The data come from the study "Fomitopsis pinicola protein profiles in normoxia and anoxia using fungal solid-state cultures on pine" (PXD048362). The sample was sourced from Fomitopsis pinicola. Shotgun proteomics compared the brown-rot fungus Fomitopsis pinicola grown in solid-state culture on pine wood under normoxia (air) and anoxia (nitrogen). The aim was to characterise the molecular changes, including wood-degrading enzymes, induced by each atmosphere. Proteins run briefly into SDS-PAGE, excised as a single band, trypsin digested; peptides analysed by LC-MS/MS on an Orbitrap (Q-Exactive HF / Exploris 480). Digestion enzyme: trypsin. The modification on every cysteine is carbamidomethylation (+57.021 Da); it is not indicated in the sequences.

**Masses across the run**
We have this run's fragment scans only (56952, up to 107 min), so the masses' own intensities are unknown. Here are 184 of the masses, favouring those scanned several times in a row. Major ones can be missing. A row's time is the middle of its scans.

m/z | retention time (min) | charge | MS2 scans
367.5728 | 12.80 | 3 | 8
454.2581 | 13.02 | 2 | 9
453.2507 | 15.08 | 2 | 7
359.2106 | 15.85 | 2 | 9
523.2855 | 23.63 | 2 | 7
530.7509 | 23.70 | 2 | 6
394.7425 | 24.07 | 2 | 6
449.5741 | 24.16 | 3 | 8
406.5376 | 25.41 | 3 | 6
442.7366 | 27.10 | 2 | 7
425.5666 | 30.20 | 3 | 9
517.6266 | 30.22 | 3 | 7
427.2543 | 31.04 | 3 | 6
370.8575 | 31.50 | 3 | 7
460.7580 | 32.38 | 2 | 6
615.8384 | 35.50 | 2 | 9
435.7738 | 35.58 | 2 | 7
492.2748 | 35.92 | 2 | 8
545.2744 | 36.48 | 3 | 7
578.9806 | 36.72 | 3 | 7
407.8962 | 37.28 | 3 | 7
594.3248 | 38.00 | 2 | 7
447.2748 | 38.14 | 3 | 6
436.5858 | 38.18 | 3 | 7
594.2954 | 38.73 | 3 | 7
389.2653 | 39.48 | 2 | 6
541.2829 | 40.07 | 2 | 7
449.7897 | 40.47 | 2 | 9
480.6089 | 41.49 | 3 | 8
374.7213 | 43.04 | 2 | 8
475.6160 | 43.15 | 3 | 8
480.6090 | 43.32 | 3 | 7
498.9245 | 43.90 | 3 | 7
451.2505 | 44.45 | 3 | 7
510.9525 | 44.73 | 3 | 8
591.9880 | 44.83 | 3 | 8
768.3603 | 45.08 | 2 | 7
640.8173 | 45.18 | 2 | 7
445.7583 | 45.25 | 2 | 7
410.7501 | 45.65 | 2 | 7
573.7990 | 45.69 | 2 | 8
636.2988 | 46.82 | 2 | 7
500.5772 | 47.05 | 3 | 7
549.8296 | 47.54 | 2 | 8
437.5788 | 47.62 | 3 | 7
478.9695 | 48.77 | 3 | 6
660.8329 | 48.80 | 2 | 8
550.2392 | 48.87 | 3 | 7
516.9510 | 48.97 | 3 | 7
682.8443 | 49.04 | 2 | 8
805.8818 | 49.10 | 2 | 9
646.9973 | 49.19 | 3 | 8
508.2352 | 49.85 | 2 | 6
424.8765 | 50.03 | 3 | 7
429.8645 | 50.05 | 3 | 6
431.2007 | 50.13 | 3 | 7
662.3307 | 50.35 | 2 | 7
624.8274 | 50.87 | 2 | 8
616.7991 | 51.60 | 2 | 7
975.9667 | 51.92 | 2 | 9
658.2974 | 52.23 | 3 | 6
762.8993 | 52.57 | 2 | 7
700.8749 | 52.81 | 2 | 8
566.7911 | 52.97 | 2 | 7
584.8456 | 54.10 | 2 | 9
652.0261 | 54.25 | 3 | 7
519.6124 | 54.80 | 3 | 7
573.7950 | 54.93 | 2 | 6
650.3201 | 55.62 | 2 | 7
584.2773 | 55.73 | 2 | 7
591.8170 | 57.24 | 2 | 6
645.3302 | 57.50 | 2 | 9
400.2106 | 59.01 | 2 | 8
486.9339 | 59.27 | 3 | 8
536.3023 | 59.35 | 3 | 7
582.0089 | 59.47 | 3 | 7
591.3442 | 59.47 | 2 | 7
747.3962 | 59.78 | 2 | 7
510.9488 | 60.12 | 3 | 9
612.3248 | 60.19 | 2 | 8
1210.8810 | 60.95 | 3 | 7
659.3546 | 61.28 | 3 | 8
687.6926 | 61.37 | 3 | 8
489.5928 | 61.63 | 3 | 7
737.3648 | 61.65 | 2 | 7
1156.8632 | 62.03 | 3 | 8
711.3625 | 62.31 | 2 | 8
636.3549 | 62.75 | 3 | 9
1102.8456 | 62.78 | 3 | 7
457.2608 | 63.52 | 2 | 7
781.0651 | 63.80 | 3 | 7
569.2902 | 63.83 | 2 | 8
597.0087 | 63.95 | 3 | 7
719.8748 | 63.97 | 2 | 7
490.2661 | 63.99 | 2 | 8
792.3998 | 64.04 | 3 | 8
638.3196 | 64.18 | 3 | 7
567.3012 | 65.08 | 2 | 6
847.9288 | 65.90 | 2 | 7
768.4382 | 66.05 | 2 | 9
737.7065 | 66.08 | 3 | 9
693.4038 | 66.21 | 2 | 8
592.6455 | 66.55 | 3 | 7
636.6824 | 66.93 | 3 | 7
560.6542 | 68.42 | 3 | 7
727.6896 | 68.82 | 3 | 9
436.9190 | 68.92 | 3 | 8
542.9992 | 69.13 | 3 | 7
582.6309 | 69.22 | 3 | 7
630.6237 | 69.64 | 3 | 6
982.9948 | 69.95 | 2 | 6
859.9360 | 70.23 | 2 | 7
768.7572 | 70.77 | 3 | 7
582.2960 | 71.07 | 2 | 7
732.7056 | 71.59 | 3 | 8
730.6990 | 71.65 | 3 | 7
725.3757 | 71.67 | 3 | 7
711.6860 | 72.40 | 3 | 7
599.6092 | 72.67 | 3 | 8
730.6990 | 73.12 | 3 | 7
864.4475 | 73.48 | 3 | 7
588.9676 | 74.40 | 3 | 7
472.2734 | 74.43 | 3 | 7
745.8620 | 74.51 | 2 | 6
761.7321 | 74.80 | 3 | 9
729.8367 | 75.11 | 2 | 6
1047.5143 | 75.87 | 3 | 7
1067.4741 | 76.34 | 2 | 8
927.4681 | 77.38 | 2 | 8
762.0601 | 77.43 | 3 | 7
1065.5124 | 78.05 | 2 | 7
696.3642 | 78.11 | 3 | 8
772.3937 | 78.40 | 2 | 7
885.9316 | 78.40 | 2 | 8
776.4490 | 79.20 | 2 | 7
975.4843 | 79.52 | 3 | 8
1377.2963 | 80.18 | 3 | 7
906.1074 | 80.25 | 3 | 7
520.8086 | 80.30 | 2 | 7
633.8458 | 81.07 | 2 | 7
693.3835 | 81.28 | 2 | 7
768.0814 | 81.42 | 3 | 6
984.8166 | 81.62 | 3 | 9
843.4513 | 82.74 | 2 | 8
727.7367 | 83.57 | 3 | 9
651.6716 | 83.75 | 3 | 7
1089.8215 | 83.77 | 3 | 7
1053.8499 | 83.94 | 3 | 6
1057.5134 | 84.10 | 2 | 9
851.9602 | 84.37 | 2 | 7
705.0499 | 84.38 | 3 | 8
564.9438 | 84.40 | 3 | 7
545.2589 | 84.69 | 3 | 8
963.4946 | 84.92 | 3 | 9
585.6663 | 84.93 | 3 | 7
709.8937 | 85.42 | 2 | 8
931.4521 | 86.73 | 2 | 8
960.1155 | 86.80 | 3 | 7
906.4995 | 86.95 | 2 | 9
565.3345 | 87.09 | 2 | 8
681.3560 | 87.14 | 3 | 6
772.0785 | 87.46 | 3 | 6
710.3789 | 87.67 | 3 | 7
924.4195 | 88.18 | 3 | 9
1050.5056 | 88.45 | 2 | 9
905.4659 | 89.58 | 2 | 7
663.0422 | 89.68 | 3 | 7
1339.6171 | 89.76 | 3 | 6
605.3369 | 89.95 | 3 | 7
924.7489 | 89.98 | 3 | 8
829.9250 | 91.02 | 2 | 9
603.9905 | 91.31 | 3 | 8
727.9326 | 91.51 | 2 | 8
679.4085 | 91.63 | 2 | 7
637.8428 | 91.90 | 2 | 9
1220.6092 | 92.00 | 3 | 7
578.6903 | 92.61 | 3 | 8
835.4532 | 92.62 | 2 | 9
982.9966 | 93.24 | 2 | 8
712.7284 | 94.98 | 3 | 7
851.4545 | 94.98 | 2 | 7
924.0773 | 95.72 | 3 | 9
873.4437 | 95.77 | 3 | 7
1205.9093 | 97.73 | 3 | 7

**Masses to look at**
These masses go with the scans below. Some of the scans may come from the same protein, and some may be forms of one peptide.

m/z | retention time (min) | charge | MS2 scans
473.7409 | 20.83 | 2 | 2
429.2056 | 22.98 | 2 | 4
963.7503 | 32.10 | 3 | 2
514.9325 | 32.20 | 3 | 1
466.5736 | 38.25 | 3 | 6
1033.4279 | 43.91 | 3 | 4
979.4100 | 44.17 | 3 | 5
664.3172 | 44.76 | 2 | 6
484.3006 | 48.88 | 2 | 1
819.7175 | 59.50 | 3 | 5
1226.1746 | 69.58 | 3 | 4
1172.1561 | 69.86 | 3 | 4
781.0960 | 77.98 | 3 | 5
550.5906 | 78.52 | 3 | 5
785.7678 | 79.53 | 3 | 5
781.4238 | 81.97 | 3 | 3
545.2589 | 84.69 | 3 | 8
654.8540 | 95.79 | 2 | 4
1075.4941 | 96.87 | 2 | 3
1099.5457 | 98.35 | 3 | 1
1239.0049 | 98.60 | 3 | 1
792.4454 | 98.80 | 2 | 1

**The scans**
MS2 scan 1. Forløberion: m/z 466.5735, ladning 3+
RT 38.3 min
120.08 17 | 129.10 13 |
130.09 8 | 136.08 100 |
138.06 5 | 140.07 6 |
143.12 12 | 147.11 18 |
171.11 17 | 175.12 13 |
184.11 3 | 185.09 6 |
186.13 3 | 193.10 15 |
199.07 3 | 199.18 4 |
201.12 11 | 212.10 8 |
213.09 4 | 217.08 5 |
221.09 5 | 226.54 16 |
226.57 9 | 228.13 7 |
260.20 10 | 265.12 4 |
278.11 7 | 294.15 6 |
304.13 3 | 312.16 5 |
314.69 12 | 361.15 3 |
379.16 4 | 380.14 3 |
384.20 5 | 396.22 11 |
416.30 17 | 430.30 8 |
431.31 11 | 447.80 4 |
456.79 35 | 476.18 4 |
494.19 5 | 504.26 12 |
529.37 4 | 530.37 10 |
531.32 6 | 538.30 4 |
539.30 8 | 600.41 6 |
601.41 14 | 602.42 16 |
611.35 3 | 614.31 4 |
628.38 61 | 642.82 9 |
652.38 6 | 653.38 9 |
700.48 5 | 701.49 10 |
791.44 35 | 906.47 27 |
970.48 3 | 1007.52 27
Best match: LGGYTDYPDKLR (confidence 99%)
Source protein: beta-galactosidase (FOMPIDRAFT_1152995, S8EYH2, Fomitopsis schrenkii)
Identified fragments: 136.08 = Y immonium, 628.38 = y5+, 791.44 = y6+, 1007.52 = y8+, 906.47 = y7+, 416.30 = y3+, 171.11 = b2+, 193.10 = GY-CO internal, 175.12 = y1+, 314.69 = y5++, 504.26 = y8++, 143.12 = a2+, 396.22 = y6++, 642.82 = y11++, 278.11 = GGY internal, 228.13 = b3+, 531.32 = y4+, 185.09 = PD-CO internal, 221.09 = GY internal, 217.08 = TD internal, 614.31 = y10++, 379.16 = GGYT internal, 265.12 = YT internal, 213.09 = PD internal, 611.35 = y5-NH3+, 199.07 = TD-H2O internal, 380.14 = YTD internal

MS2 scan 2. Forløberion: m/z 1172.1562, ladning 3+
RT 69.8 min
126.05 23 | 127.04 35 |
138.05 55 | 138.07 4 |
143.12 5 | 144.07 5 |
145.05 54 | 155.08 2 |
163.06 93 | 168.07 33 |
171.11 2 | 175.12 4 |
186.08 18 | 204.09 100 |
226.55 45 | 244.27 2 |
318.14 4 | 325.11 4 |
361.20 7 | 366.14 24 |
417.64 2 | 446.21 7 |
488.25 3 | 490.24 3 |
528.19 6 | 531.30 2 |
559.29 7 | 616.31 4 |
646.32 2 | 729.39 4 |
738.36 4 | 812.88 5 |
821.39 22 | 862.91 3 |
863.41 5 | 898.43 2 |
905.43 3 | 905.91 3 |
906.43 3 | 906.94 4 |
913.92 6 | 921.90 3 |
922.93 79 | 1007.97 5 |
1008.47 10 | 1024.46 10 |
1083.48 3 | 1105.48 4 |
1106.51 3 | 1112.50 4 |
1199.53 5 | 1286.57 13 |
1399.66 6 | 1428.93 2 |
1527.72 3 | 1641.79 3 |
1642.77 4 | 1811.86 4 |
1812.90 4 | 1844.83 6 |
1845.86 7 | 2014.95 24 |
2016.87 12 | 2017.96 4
Best match: GIPGYQLSSGN(HexNAc2Hex8)FTEWR (confidence 90%)
Source protein: beta-galactosidase (FOMPIDRAFT_1152995, S8EYH2, Fomitopsis schrenkii)
Identified fragments: 204.09 = oxonium HexNAc, 138.05 = oxonium HexNAc fragment, 168.07 = oxonium HexNAc-2H2O, 366.14 = oxonium HexHexNAc, 2014.95 = Y1+, 821.39 = y14++, 186.08 = oxonium HexNAc-H2O, 1008.47 = Y1++ M+1, 446.21 = y7-H2O++, 361.20 = y2+, 559.29 = PGYQL internal, 528.19 = oxonium Hex2HexNAc, 143.12 = a2+, 812.88 = y14-NH3++, 144.07 = oxonium HexNAc fragment, 1007.97 = Y1++, 175.12 = y1+, 1811.86 = Y0+, 318.14 = PGY internal, 906.94 = Y0++ M+1, 738.36 = y5+, 729.39 = b7+, 616.31 = b6+, 906.43 = Y0++, 490.24 = y3+, 1641.79 = y14+, 488.25 = b5+, 1083.48 = y9+, 171.11 = b2+, 155.08 = PG internal, 646.32 = PGYQLS internal

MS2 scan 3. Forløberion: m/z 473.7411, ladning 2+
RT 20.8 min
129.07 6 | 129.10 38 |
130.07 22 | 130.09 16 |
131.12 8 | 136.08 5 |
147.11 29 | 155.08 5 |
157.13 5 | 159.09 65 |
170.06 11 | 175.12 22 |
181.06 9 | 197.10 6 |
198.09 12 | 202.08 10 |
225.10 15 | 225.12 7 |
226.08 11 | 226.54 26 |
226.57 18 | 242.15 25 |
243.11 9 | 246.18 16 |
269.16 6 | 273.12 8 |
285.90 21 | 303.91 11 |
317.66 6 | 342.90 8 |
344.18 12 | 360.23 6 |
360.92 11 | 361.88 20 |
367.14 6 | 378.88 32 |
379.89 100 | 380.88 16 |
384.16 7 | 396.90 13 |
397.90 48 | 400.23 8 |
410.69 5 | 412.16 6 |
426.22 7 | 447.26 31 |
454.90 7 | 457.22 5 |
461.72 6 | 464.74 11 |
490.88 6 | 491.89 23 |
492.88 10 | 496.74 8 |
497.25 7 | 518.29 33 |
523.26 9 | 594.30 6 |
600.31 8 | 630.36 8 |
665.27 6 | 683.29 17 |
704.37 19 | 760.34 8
Best match: QNWASNVK (confidence 99%)
Source protein: beta-galactosidase (FOMPIDRAFT_1152995, S8EYH2, Fomitopsis schrenkii)
Identified fragments: 159.09 = W immonium, 129.10 = y1-H2O+, 518.29 = y5+, 447.26 = y4+, 147.11 = y1+, 704.37 = y6+, 683.29 = b6-H2O+, 246.18 = y2+, 130.09 = y1-NH3+, 225.10 = b2-H2O+, 344.18 = y6-NH3++, 464.74 = precursor-H2O++, 226.08 = b2-NH3+, 243.11 = b2+, 273.12 = ASN internal, 360.23 = y3+

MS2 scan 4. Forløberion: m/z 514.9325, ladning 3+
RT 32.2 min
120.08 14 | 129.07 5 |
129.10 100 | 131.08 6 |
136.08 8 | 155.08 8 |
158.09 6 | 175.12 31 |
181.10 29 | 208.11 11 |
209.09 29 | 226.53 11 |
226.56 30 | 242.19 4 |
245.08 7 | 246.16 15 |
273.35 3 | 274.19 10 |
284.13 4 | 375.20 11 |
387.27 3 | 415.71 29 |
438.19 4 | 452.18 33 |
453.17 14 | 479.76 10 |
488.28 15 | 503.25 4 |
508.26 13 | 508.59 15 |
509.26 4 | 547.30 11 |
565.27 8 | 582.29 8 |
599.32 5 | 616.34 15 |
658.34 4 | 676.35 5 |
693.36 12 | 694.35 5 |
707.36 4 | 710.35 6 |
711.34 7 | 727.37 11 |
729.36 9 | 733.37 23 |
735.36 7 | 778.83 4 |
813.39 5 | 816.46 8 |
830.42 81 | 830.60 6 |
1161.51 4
Best match: no confident match

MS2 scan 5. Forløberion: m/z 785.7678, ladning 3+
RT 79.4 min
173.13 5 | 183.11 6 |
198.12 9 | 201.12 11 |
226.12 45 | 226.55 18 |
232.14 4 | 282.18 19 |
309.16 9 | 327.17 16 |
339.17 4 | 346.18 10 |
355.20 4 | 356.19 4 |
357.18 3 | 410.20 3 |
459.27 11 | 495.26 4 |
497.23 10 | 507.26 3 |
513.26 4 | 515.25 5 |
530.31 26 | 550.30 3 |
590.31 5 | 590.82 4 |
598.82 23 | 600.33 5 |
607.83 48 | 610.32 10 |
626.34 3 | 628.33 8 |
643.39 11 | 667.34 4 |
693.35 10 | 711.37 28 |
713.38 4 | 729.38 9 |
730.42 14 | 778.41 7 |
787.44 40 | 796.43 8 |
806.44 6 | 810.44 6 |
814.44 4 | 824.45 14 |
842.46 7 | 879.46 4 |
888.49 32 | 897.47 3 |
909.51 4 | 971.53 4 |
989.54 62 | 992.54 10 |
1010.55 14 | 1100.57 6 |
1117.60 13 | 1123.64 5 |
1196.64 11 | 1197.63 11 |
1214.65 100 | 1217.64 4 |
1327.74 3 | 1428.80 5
Best match: none found

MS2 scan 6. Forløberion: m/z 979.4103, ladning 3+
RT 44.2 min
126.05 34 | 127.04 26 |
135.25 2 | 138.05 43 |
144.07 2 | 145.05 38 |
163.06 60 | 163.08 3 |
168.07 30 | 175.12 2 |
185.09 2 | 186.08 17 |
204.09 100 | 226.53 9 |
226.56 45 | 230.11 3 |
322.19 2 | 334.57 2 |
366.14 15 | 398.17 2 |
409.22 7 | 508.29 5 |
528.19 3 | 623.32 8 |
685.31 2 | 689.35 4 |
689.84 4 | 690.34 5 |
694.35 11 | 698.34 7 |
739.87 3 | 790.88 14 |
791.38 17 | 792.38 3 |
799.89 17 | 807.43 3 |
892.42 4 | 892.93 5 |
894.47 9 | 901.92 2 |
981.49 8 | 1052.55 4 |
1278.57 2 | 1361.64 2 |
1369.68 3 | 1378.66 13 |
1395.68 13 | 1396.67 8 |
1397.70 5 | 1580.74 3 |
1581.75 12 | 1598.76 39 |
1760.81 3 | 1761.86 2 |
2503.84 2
Best match: QTN(HexNAc2Hex7)ASSLADVSFR (confidence 90%)
Source protein: beta-galactosidase (FOMPIDRAFT_1152995, S8EYH2, Fomitopsis schrenkii)
Identified fragments: 204.09 = oxonium HexNAc, 138.05 = oxonium HexNAc fragment, 1598.76 = Y1+, 168.07 = oxonium HexNAc-2H2O, 799.89 = Y1++, 186.08 = oxonium HexNAc-H2O, 366.14 = oxonium HexHexNAc, 1395.68 = Y0+, 694.35 = y6+, 894.47 = y8+, 981.49 = y9+, 623.32 = y5+, 409.22 = y3+, 698.34 = Y0++, 508.29 = y4+, 1052.55 = y10+, 807.43 = y7+, 230.11 = b2+, 528.19 = oxonium Hex2HexNAc, 175.12 = y1+, 398.17 = b4-NH3+, 144.07 = oxonium HexNAc fragment, 685.31 = b7-NH3+, 322.19 = y2+

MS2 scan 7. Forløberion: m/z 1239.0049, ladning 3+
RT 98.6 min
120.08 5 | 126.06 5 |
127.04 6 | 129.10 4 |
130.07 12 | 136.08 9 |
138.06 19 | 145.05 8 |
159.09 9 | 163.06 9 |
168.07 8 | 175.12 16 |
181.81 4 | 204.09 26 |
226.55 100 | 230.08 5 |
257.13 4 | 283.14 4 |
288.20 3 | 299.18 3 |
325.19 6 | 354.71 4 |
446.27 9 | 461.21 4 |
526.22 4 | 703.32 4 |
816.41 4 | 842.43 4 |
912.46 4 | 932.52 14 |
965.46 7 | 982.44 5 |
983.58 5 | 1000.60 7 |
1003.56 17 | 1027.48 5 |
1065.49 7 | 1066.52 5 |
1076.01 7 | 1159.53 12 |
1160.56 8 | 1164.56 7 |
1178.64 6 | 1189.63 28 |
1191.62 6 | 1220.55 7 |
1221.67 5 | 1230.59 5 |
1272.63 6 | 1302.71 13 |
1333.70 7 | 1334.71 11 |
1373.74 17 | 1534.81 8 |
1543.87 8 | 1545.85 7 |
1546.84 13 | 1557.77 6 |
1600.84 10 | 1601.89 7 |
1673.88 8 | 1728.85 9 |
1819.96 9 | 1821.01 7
Best match: QAGIFITLRPGPYINAETTAGGIALWATSQVAGTLR (confidence 90%)
Source protein: beta-galactosidase (FOMPIDRAFT_1152995, S8EYH2, Fomitopsis schrenkii)
Identified fragments: 1189.63 = y11+, 1003.56 = y10+, 175.12 = y1+, 932.52 = y9+, 1302.71 = y12+, 136.08 = Y immonium, 446.27 = y4+, 159.09 = W immonium, 1534.81 = y30-NH3++, 1543.87 = y15+, 1000.60 = b9+, 120.08 = F immonium, 983.58 = b9-NH3+, 257.13 = b3+, 288.20 = y2+

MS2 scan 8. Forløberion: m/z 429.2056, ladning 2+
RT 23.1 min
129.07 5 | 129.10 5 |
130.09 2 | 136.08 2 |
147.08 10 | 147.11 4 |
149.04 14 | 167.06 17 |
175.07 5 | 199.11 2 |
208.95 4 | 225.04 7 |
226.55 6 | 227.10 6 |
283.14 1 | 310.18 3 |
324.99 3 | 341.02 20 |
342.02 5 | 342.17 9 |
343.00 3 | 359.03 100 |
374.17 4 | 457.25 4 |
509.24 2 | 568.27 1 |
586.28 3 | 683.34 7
Best match: SSPEFYK (confidence 99%)
Source protein: beta-galactosidase (FOMPIDRAFT_1152995, S8EYH2, Fomitopsis schrenkii)
Identified fragments: 147.08 = a2+, 342.17 = y5++, 683.34 = y5+, 129.10 = y1-H2O+, 175.07 = b2+, 457.25 = y3+, 147.11 = y1+, 586.28 = y4+, 310.18 = y2+, 130.09 = y1-NH3+, 136.08 = Y immonium, 568.27 = y4-H2O+

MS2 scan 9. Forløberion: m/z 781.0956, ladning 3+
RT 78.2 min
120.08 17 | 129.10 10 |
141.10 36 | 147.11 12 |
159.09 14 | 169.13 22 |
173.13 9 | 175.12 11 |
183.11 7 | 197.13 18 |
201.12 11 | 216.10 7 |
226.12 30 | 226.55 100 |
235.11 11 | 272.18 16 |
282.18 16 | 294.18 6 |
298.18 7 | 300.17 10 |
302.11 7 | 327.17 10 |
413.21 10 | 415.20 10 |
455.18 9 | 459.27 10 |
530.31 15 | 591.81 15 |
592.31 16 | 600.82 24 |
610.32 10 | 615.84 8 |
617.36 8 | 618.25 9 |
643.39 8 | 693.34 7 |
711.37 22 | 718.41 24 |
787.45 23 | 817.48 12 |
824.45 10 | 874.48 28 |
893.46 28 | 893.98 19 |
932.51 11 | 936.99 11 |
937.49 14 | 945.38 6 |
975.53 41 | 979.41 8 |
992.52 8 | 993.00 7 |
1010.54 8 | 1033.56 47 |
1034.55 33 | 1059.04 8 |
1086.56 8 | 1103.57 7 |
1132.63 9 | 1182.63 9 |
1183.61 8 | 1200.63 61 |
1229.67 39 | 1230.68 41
Best match: ISVPTSAGTLTIPQTSGSIALNGR (confidence 90%)
Source protein: beta-galactosidase (FOMPIDRAFT_1152995, S8EYH2, Fomitopsis schrenkii)
Identified fragments: 1200.63 = y12+, 975.53 = y10+, 874.48 = y9+, 600.82 = y12++, 787.45 = y8+, 592.31 = y12-NH3++, 282.18 = b3-H2O+, 591.81 = y12-H2O++, 530.31 = y5+, 175.12 = y1+, 201.12 = b2+, 327.17 = PQT internal, 459.27 = y4+, 1182.63 = y12-H2O+, 173.13 = a2+, 1086.56 = y11-NH3+, 1183.61 = y12-NH3+, 643.39 = y6+, 1010.54 = b11-H2O+, 1103.57 = y11+, 183.11 = b2-H2O+, 216.10 = SAG internal, 298.18 = VPT internal

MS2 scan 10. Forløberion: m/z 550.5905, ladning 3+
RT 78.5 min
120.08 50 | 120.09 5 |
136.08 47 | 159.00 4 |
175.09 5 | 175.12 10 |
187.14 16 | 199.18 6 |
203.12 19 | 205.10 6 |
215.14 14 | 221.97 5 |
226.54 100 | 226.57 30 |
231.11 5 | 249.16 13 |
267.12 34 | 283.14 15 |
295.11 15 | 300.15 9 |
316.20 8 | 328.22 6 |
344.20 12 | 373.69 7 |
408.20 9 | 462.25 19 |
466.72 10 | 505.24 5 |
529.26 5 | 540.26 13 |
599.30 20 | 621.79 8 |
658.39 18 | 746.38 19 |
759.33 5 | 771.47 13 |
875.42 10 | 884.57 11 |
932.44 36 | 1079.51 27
Best match: M(ox)FLYFGEFHTWR (confidence 99%)
Source protein: beta-galactosidase (FOMPIDRAFT_1152995, S8EYH2, Fomitopsis schrenkii)
Identified fragments: 120.08 = F immonium, 136.08 = Y immonium, 932.44 = y7+, 267.12 = a2+, 1079.51 = y8+, 599.30 = y4+, 462.25 = y3+, 746.38 = y5+, 295.11 = b2+, 540.26 = y8++, 344.20 = b3-CH4SO+, 466.72 = y7++, 875.42 = y6+, 175.12 = y1+, 408.20 = b3+, 300.15 = y4++, 621.79 = y9++, 373.69 = y5++, 205.10 = FG internal, 231.11 = b2-CH4SO+

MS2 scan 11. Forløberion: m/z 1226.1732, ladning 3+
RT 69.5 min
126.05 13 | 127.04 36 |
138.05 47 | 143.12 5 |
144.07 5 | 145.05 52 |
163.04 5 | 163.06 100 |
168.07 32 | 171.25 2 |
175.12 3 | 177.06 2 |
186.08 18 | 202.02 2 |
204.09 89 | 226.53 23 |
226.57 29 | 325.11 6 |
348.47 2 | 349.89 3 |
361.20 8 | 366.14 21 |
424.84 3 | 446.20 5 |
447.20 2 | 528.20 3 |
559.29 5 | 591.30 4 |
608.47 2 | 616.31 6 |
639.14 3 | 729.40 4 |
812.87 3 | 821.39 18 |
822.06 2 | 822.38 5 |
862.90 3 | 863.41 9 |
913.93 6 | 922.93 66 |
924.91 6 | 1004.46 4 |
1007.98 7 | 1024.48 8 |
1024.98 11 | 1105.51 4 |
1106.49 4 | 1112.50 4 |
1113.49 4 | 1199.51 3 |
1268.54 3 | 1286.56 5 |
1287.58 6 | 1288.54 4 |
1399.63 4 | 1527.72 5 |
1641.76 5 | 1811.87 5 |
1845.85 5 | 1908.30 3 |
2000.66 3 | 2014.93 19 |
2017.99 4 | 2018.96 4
Best match: GIPGYQLSSGN(HexNAc2Hex9)FTEWR (confidence 90%)
Source protein: beta-galactosidase (FOMPIDRAFT_1152995, S8EYH2, Fomitopsis schrenkii)
Identified fragments: 204.09 = oxonium HexNAc, 138.05 = oxonium HexNAc fragment, 168.07 = oxonium HexNAc-2H2O, 366.14 = oxonium HexHexNAc, 2014.93 = Y1+, 186.08 = oxonium HexNAc-H2O, 821.39 = y14++, 361.20 = y2+, 1007.98 = Y1++, 616.31 = b6+, 143.12 = a2+, 446.20 = y7-H2O++, 559.29 = PGYQL internal, 1641.76 = y14+, 1811.87 = Y0+, 144.07 = oxonium HexNAc fragment, 591.30 = y4+, 729.40 = b7+, 528.20 = oxonium Hex2HexNAc, 175.12 = y1+, 812.87 = y14-NH3++

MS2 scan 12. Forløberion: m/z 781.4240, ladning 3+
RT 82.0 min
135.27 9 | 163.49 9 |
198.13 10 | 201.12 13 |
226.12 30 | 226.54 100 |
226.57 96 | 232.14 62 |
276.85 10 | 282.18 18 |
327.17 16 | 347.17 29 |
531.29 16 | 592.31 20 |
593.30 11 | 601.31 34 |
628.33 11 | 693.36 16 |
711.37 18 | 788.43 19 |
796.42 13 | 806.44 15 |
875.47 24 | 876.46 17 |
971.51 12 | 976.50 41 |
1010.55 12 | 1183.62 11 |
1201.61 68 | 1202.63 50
Relative to scan 9, the neutral mass is about 0.99 Da heavier. The peaks in common include scan 9's b2+. Moved by the same mass: that scan's y5+ to 531.29, y8+ to 788.43, y9+ to 875.47, y10+ to 976.50, y12+ to 1201.61.
Best match: ISVPTSAGTLTIPQTSGSIALN(deam)GR (confidence 90%)
Source protein: beta-galactosidase (FOMPIDRAFT_1152995, S8EYH2, Fomitopsis schrenkii)
Identified fragments: 1201.61 = y12+, 232.14 = y2+, 976.50 = y10+, 601.31 = y12++, 226.12 = PQ internal, 347.17 = y3+, 875.47 = y9+, 592.31 = y12-H2O++, 788.43 = y8+, 282.18 = b3-H2O+, 327.17 = PQT internal, 531.29 = y5+, 806.44 = y16-H2O++, 201.12 = b2+, 796.42 = b9-H2O+, 1010.55 = b11-H2O+, 1183.62 = y12-H2O+, 198.13 = PQ-CO internal

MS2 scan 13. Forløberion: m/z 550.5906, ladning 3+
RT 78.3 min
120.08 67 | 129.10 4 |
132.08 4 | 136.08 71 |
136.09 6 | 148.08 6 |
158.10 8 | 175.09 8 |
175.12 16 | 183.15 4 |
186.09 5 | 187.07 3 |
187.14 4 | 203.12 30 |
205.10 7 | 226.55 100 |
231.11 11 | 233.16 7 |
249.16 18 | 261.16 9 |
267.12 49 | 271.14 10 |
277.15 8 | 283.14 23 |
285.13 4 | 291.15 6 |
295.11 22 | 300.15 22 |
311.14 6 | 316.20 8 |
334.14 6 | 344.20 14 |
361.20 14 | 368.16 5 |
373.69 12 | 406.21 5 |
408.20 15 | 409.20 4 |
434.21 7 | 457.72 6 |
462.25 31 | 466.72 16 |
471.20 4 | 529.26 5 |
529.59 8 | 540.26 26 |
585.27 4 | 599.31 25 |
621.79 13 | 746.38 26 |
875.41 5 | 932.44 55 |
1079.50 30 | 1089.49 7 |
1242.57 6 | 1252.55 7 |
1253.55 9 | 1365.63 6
The same precursor as scan 10 and at about the same time. Shared peaks include that scan's y5+, y5++, y6+, y7+, y7++, y8+, y8++ and y9++.
Best match: M(ox)FLYFGEFHTWR (confidence 99%)
Source protein: beta-galactosidase (FOMPIDRAFT_1152995, S8EYH2, Fomitopsis schrenkii)
Identified fragments: 136.08 = Y immonium, 120.08 = F immonium, 932.44 = y7+, 267.12 = a2+, 462.25 = y3+, 1079.50 = y8+, 540.26 = y8++, 746.38 = y5+, 599.31 = y4+, 283.14 = YF-CO internal, 300.15 = y4++, 295.11 = b2+, 249.16 = LY-CO internal, 466.72 = y7++, 175.12 = y1+, 408.20 = b3+, 361.20 = y2+, 344.20 = b3-CH4SO+, 621.79 = y9++, 373.69 = y5++, 231.11 = b2-CH4SO+, 261.16 = FL internal, 277.15 = LY internal, 158.10 = y1-NH3+, 205.10 = FG internal, 233.16 = FL-CO internal, 1242.57 = y9+, 291.15 = y4-H2O++, 457.72 = y7-H2O++, 334.14 = FGE internal, 311.14 = YF internal, 368.16 = YFG internal, 875.41 = y6+, 529.26 = precursor-CH4SO+++, 285.13 = FH internal, 187.07 = GE internal

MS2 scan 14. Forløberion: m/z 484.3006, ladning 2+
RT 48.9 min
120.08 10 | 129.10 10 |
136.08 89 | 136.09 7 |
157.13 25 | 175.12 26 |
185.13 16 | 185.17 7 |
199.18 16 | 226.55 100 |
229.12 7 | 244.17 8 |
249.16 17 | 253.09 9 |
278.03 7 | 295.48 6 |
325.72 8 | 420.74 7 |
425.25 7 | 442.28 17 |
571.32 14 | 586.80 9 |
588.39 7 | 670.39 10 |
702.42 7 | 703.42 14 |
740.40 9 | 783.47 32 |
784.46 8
Best match: AILVEPGLR (confidence 99%)
Source protein: glutathione transferase (FOMPIDRAFT_1031707, S8DY45, Fomitopsis schrenkii)
Identified fragments: 783.47 = y7+, 175.12 = y1+, 157.13 = a2+, 442.28 = y4+, 185.13 = b2+, 571.32 = y5+, 670.39 = y6+, 425.25 = y4-NH3+

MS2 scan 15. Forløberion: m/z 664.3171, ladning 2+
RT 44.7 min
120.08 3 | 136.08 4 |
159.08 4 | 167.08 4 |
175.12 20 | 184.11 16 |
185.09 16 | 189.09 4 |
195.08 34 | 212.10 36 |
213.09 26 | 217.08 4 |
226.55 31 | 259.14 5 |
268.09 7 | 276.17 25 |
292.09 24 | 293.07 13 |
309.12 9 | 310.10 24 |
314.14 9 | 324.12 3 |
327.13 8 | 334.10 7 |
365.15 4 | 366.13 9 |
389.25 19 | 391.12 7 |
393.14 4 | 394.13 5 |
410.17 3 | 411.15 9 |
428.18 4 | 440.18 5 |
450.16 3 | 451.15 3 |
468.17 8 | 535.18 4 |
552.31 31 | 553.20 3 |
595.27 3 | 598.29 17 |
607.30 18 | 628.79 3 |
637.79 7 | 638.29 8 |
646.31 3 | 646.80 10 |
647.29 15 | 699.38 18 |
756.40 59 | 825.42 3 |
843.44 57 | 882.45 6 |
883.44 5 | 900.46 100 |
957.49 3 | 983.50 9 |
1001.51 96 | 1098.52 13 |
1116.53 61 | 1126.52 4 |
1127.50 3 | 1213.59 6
Best match: NPDTGSGFYITR (confidence 99%)
Source protein: beta-galactosidase (FOMPIDRAFT_1152995, S8EYH2, Fomitopsis schrenkii)
Identified fragments: 900.46 = y8+, 1001.51 = y9+, 1116.53 = y10+, 756.40 = y6+, 843.44 = y7+, 212.10 = b2+, 195.08 = b2-NH3+, 552.31 = y4+, 213.09 = PD internal, 276.17 = y2+, 310.10 = b3-NH3+, 175.12 = y1+, 389.25 = y3+, 699.38 = y5+, 607.30 = y11++, 598.29 = y11-H2O++, 185.09 = PD-CO internal, 184.11 = a2+, 1098.52 = y10-H2O+, 411.15 = b4-NH3+, 983.50 = y9-H2O+, 314.14 = PDT internal, 309.12 = b3-H2O+, 327.13 = b3+, 468.17 = b5-NH3+, 882.45 = y8-H2O+, 1213.59 = y11+, 259.14 = y2-NH3+, 883.44 = y8-NH3+, 217.08 = DT internal, 428.18 = b4+, 189.09 = DT-CO internal, 136.08 = Y immonium, 159.08 = TG internal, 410.17 = b4-H2O+, 825.42 = y7-H2O+, 120.08 = F immonium

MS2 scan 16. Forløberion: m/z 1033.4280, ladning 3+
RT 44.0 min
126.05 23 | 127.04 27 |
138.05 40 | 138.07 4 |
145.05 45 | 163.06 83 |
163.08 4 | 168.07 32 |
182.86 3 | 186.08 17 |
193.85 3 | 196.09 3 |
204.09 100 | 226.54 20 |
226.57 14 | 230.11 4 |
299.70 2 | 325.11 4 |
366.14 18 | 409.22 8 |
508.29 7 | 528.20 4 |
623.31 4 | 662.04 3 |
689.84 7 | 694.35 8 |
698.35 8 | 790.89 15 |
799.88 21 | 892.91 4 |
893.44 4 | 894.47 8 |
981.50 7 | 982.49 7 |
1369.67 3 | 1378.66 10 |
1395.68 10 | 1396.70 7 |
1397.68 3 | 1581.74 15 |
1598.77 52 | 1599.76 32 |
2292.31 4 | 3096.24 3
Best match: QTN(HexNAc2Hex8)ASSLADVSFR (confidence 90%)
Source protein: beta-galactosidase (FOMPIDRAFT_1152995, S8EYH2, Fomitopsis schrenkii)
Identified fragments: 204.09 = oxonium HexNAc, 1598.77 = Y1+, 138.05 = oxonium HexNAc fragment, 168.07 = oxonium HexNAc-2H2O, 799.88 = Y1++, 366.14 = oxonium HexHexNAc, 186.08 = oxonium HexNAc-H2O, 1395.68 = Y0+, 894.47 = y8+, 409.22 = y3+, 694.35 = y6+, 508.29 = y4+, 981.50 = y9+, 528.20 = oxonium Hex2HexNAc, 623.31 = y5+, 230.11 = b2+

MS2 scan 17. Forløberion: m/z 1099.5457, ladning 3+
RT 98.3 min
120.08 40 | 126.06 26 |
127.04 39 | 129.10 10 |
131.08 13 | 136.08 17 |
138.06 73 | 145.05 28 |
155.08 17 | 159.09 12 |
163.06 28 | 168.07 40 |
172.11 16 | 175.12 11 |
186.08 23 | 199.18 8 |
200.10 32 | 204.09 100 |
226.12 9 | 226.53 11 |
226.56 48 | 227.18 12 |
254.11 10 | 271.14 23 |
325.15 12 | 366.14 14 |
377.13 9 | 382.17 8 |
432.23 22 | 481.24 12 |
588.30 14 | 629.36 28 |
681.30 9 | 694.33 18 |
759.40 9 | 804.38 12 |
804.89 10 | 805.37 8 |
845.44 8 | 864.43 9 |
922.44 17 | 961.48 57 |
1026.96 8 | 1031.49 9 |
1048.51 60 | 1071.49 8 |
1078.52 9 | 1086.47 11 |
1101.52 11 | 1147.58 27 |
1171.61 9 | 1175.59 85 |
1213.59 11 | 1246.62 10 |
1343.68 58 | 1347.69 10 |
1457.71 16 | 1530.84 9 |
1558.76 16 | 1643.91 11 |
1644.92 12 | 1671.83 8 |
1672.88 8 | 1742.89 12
Best match: QAAAGQNGASVYIHWALTNPAPGVLDFDAWR (confidence 90%)
Source protein: beta-galactosidase (FOMPIDRAFT_1152995, S8EYH2, Fomitopsis schrenkii)
Identified fragments: 1175.59 = y10+, 1343.68 = y12+, 120.08 = F immonium, 200.10 = b2+, 271.14 = b3+, 432.23 = y3+, 694.33 = y5+, 136.08 = Y immonium, 922.44 = y7+, 172.11 = a2+, 1457.71 = y13+, 1558.76 = y14+, 588.30 = y10++, 804.38 = b16-H2O++, 1742.89 = y16+, 159.09 = W immonium, 325.15 = b4-NH3+, 175.12 = y1+, 1213.59 = b13-H2O+, 254.11 = b3-NH3+, 1246.62 = y11+, 804.89 = b16-NH3++, 226.12 = APG internal, 1078.52 = y9+, 681.30 = b8-NH3+, 1671.83 = y15+, 382.17 = b5-NH3+

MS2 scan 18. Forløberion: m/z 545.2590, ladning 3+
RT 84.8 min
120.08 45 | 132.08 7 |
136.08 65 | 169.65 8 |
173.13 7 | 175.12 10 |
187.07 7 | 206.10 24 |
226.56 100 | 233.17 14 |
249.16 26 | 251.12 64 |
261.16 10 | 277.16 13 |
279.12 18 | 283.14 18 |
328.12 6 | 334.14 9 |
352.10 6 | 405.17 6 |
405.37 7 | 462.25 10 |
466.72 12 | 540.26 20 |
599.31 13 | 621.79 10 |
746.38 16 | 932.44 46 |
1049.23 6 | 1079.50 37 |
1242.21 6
Compared with scan 10, this peptide measures about 15.99 Da lighter. The peaks in common include that scan's y3+, y4+, y5+, y7+, y7++, y8+, y8++ and y9++. Shifted by that mass: scan 10's b2+ to 279.12.
Best match: MFLYFGEFHTWR (confidence 99%)
Source protein: beta-galactosidase (FOMPIDRAFT_1152995, S8EYH2, Fomitopsis schrenkii)
Identified fragments: 136.08 = Y immonium, 251.12 = a2+, 932.44 = y7+, 120.08 = F immonium, 1079.50 = y8+, 249.16 = LY-CO internal, 540.26 = y8++, 279.12 = b2+, 746.38 = y5+, 233.17 = FL-CO internal, 277.16 = LY internal, 599.31 = y4+, 466.72 = y7++, 462.25 = y3+, 621.79 = y9++, 261.16 = FL internal, 175.12 = y1+, 334.14 = FGE internal, 187.07 = GE internal

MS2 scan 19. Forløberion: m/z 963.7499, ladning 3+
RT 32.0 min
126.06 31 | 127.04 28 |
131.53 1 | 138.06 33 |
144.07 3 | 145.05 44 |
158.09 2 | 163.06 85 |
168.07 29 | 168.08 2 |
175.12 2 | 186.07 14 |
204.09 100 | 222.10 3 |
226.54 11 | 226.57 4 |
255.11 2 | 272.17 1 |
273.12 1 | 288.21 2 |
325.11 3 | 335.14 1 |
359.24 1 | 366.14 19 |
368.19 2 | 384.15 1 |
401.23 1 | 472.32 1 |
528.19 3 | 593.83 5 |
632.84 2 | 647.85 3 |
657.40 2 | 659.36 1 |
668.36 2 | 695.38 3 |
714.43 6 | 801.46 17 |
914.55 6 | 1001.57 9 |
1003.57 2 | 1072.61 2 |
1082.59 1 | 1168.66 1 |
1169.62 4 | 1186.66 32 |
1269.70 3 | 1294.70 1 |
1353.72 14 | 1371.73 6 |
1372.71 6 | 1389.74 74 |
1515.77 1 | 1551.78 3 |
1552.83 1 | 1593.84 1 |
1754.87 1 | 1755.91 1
Best match: N(HexNAc2Hex8)ASISGGQLALR (confidence 90%)
Source protein: beta-galactosidase (FOMPIDRAFT_1152995, S8EYH2, Fomitopsis schrenkii)
Identified fragments: 204.09 = oxonium HexNAc, 1389.74 = Y1+, 138.06 = oxonium HexNAc fragment, 1186.66 = Y0+, 168.07 = oxonium HexNAc-2H2O, 366.14 = oxonium HexHexNAc, 801.46 = y8+, 186.07 = oxonium HexNAc-H2O, 1001.57 = y10+, 714.43 = y7+, 914.55 = y9+, 593.83 = Y0++, 528.19 = oxonium Hex2HexNAc, 695.38 = Y1++, 144.07 = oxonium HexNAc fragment, 175.12 = y1+, 158.09 = a2+, 368.19 = b4-H2O+, 657.40 = y6+, 1072.61 = y11+, 288.21 = y2+, 255.11 = b3-H2O+, 359.24 = y3+, 273.12 = b3+, 472.32 = y4+, 401.23 = y8++, 1754.87 = Y3+

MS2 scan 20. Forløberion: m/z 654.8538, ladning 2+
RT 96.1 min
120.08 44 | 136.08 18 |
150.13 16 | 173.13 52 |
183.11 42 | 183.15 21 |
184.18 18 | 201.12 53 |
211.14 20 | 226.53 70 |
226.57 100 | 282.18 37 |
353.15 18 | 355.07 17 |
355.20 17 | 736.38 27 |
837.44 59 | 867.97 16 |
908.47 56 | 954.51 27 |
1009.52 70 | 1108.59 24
Best match: unassigned

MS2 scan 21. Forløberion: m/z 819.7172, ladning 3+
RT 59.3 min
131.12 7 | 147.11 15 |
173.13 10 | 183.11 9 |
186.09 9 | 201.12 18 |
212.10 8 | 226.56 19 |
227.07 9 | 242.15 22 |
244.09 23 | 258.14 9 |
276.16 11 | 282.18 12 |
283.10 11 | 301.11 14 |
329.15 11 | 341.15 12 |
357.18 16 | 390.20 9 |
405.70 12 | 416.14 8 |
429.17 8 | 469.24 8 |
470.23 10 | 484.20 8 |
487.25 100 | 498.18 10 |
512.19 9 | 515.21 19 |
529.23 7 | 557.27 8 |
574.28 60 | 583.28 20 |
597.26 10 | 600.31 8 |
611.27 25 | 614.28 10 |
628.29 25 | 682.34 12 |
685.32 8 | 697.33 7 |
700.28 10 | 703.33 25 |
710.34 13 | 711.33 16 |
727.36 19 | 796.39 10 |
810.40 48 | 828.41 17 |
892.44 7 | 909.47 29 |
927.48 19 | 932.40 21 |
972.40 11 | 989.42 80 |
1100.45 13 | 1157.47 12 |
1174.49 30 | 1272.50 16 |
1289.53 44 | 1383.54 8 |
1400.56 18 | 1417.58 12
Best match: VGED(me)NVVTVIQDGQGNDESPNEK (confidence 50%); or VGE(me)DNVVTVIQDGQGNDESPNEK (confidence 35%); or none of these (confidence 15%)
Too few site-determining ions to place the modification firmly.
Source protein: beta-galactosidase (FOMPIDRAFT_1152995, S8EYH2, Fomitopsis schrenkii)
Identified fragments (top candidate): 487.25 = y4+, 989.42 = y9+, 574.28 = y5+, 810.40 = b8-H2O+, 1289.53 = y12+, 1174.49 = y11+, 909.47 = b9-H2O+, 628.29 = b6+, 703.33 = y6+, 611.27 = b6-NH3+, 244.09 = D(me)N internal, 242.15 = IQ internal, 932.40 = y8+, 927.48 = b9+, 727.36 = b7+, 1400.56 = y13-NH3+, 201.12 = VT internal, 828.41 = b8+, 357.18 = IQD internal, 1272.50 = y12-NH3+, 147.11 = y1+, 301.11 = QDG internal, 710.34 = b7-NH3+, 1100.45 = y10-NH3+, 1417.58 = y13+, 341.15 = PNE internal, 1157.47 = y11-NH3+, 276.16 = y2+, 972.40 = y9-NH3+, 700.28 = y13-H2O++, 173.13 = VT-CO internal, 470.23 = y4-NH3+, 512.19 = b5-NH3+, 390.20 = y3+, 258.14 = a3+, 183.11 = VT-H2O internal, 186.09 = GQ internal, 685.32 = y6-H2O+, 469.24 = y4-H2O+, 212.10 = PN internal, 429.17 = QDGQ internal, 529.23 = b5+

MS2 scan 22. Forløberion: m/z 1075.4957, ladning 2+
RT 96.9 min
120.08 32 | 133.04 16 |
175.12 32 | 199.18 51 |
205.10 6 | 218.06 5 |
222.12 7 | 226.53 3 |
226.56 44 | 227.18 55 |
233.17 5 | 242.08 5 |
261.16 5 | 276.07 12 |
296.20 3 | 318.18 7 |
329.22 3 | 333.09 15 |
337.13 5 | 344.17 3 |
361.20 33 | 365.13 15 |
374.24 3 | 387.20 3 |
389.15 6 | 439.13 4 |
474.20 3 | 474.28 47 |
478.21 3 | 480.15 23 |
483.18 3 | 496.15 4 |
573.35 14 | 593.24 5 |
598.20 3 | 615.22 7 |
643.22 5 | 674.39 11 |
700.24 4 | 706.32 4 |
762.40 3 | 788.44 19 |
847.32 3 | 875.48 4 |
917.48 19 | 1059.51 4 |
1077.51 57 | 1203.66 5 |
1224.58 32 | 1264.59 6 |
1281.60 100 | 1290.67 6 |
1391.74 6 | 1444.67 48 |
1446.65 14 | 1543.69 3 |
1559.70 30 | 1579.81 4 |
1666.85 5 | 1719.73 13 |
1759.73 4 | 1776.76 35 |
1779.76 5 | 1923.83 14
Best match: ILFGCDYGFCENTVLWR (confidence 99%)
Source protein: beta-galactosidase (FOMPIDRAFT_1152995, S8EYH2, Fomitopsis schrenkii)
Identified fragments: 1281.60 = y10+, 1077.51 = y8+, 227.18 = b2+, 199.18 = a2+, 1444.67 = y11+, 474.28 = y3+, 1776.76 = y14+, 361.20 = y2+, 120.08 = F immonium, 1224.58 = y9+, 175.12 = y1+, 1559.70 = y12+, 480.15 = FGCD internal, 917.48 = y7+, 788.44 = y6+, 133.04 = C(cam) immonium, 333.09 = GCD internal, 365.13 = FGC internal, 573.35 = y4+, 1719.73 = y13+, 276.07 = CD internal, 674.39 = y5+, 318.18 = LFG internal, 1264.59 = y10-NH3+, 205.10 = FG internal, 218.06 = GC internal, 233.17 = LF-CO internal, 261.16 = LF internal, 439.13 = CDY internal, 706.32 = b6+, 1059.51 = y8-H2O+, 1759.73 = y14-NH3+, 344.17 = y2-NH3+, 478.21 = LFGC internal, 374.24 = b3+, 483.18 = DYGF internal

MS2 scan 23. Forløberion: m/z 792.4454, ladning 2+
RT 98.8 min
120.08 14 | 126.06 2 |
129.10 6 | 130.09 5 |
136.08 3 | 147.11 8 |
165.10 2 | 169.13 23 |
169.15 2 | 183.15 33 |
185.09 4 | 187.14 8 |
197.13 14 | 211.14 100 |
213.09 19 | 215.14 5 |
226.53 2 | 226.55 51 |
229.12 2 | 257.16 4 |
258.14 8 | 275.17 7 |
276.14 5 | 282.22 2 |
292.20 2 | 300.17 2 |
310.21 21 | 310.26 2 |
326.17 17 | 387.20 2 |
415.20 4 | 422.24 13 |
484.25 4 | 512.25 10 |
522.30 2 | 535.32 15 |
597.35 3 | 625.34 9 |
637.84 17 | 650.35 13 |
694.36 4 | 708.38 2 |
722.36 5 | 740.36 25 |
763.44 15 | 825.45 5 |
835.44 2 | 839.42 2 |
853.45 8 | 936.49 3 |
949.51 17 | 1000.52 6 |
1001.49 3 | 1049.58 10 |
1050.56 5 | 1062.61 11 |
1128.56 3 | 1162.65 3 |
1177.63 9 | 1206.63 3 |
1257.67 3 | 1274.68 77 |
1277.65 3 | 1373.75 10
Best match: LPVPDLWLDIFQK (confidence 99%)
Source protein: beta-galactosidase (FOMPIDRAFT_1152995, S8EYH2, Fomitopsis schrenkii)
Identified fragments: 211.14 = b2+, 1274.68 = y10+, 183.15 = a2+, 740.36 = PDLWLD internal, 169.13 = PV-CO internal, 310.21 = b3+, 213.09 = PD internal, 949.51 = y7+, 326.17 = PDL internal, 637.84 = y10++, 535.32 = y4+, 763.44 = y6+, 120.08 = F immonium, 197.13 = PV internal, 422.24 = y3+, 650.35 = y5+, 1062.61 = y8+, 512.25 = PDLW internal, 1373.75 = y11+, 1049.58 = b9+, 625.34 = PDLWL internal, 1177.63 = y9+, 147.11 = y1+, 258.14 = y2-NH3+, 275.17 = y2+, 129.10 = y1-H2O+, 276.14 = FQ internal, 130.09 = y1-NH3+, 185.09 = PD-CO internal, 257.16 = y2-H2O+, 415.20 = DLW internal, 1162.65 = b10+, 300.17 = LW internal, 229.12 = DL internal, 282.22 = a3+, 522.30 = b5+, 292.20 = b3-H2O+

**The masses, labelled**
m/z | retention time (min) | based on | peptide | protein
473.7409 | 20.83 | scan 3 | QNWASNVK | beta-galactosidase (S8EYH2)
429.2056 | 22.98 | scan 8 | SSPEFYK | beta-galactosidase (S8EYH2)
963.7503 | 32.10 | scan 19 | N(HexNAc2Hex8)ASISGGQLALR | beta-galactosidase (S8EYH2)
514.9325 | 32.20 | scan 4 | unknown | -
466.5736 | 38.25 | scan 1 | LGGYTDYPDKLR | beta-galactosidase (S8EYH2)
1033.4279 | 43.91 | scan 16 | QTN(HexNAc2Hex8)ASSLADVSFR | beta-galactosidase (S8EYH2)
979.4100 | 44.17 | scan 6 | QTN(HexNAc2Hex7)ASSLADVSFR | beta-galactosidase (S8EYH2)
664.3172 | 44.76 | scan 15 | NPDTGSGFYITR | beta-galactosidase (S8EYH2)
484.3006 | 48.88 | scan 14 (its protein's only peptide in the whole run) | AILVEPGLR | glutathione transferase (S8DY45) (rests on one peptide)
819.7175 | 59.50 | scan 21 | VGED(me)NVVTVIQDGQGNDESPNEK (site uncertain) | beta-galactosidase (S8EYH2)
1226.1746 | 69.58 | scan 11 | GIPGYQLSSGN(HexNAc2Hex9)FTEWR | beta-galactosidase (S8EYH2)
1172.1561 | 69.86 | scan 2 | GIPGYQLSSGN(HexNAc2Hex8)FTEWR | beta-galactosidase (S8EYH2)
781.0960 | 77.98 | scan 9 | ISVPTSAGTLTIPQTSGSIALNGR | beta-galactosidase (S8EYH2)
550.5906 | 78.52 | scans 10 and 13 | M(ox)FLYFGEFHTWR | beta-galactosidase (S8EYH2)
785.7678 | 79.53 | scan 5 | unknown | -
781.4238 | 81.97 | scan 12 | ISVPTSAGTLTIPQTSGSIALN(deam)GR | beta-galactosidase (S8EYH2)
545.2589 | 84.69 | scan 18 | MFLYFGEFHTWR | beta-galactosidase (S8EYH2)
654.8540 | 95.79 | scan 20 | unknown | -
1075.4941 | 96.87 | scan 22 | ILFGCDYGFCENTVLWR | beta-galactosidase (S8EYH2)
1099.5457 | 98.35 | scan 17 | QAAAGQNGASVYIHWALTNPAPGVLDFDAWR | beta-galactosidase (S8EYH2)
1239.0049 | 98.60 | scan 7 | QAGIFITLRPGPYINAETTAGGIALWATSQVAGTLR | beta-galactosidase (S8EYH2)
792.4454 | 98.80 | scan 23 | LPVPDLWLDIFQK | beta-galactosidase (S8EYH2)

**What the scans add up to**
- Scans 1, 2, 3, 6, 7, 8, 9, 10, 11, 12, 13, 15, 16, 17, 18, 19, 21, 22 and 23: 14 peptides of beta-galactosidase (FOMPIDRAFT_1152995, S8EYH2, Fomitopsis schrenkii). These scans cover residues 75-130, 141-176, 337-344, 397-403, 431-479, 622-633, 731-747, 804-826, 830-845 and 850-861 of its 1015 residues.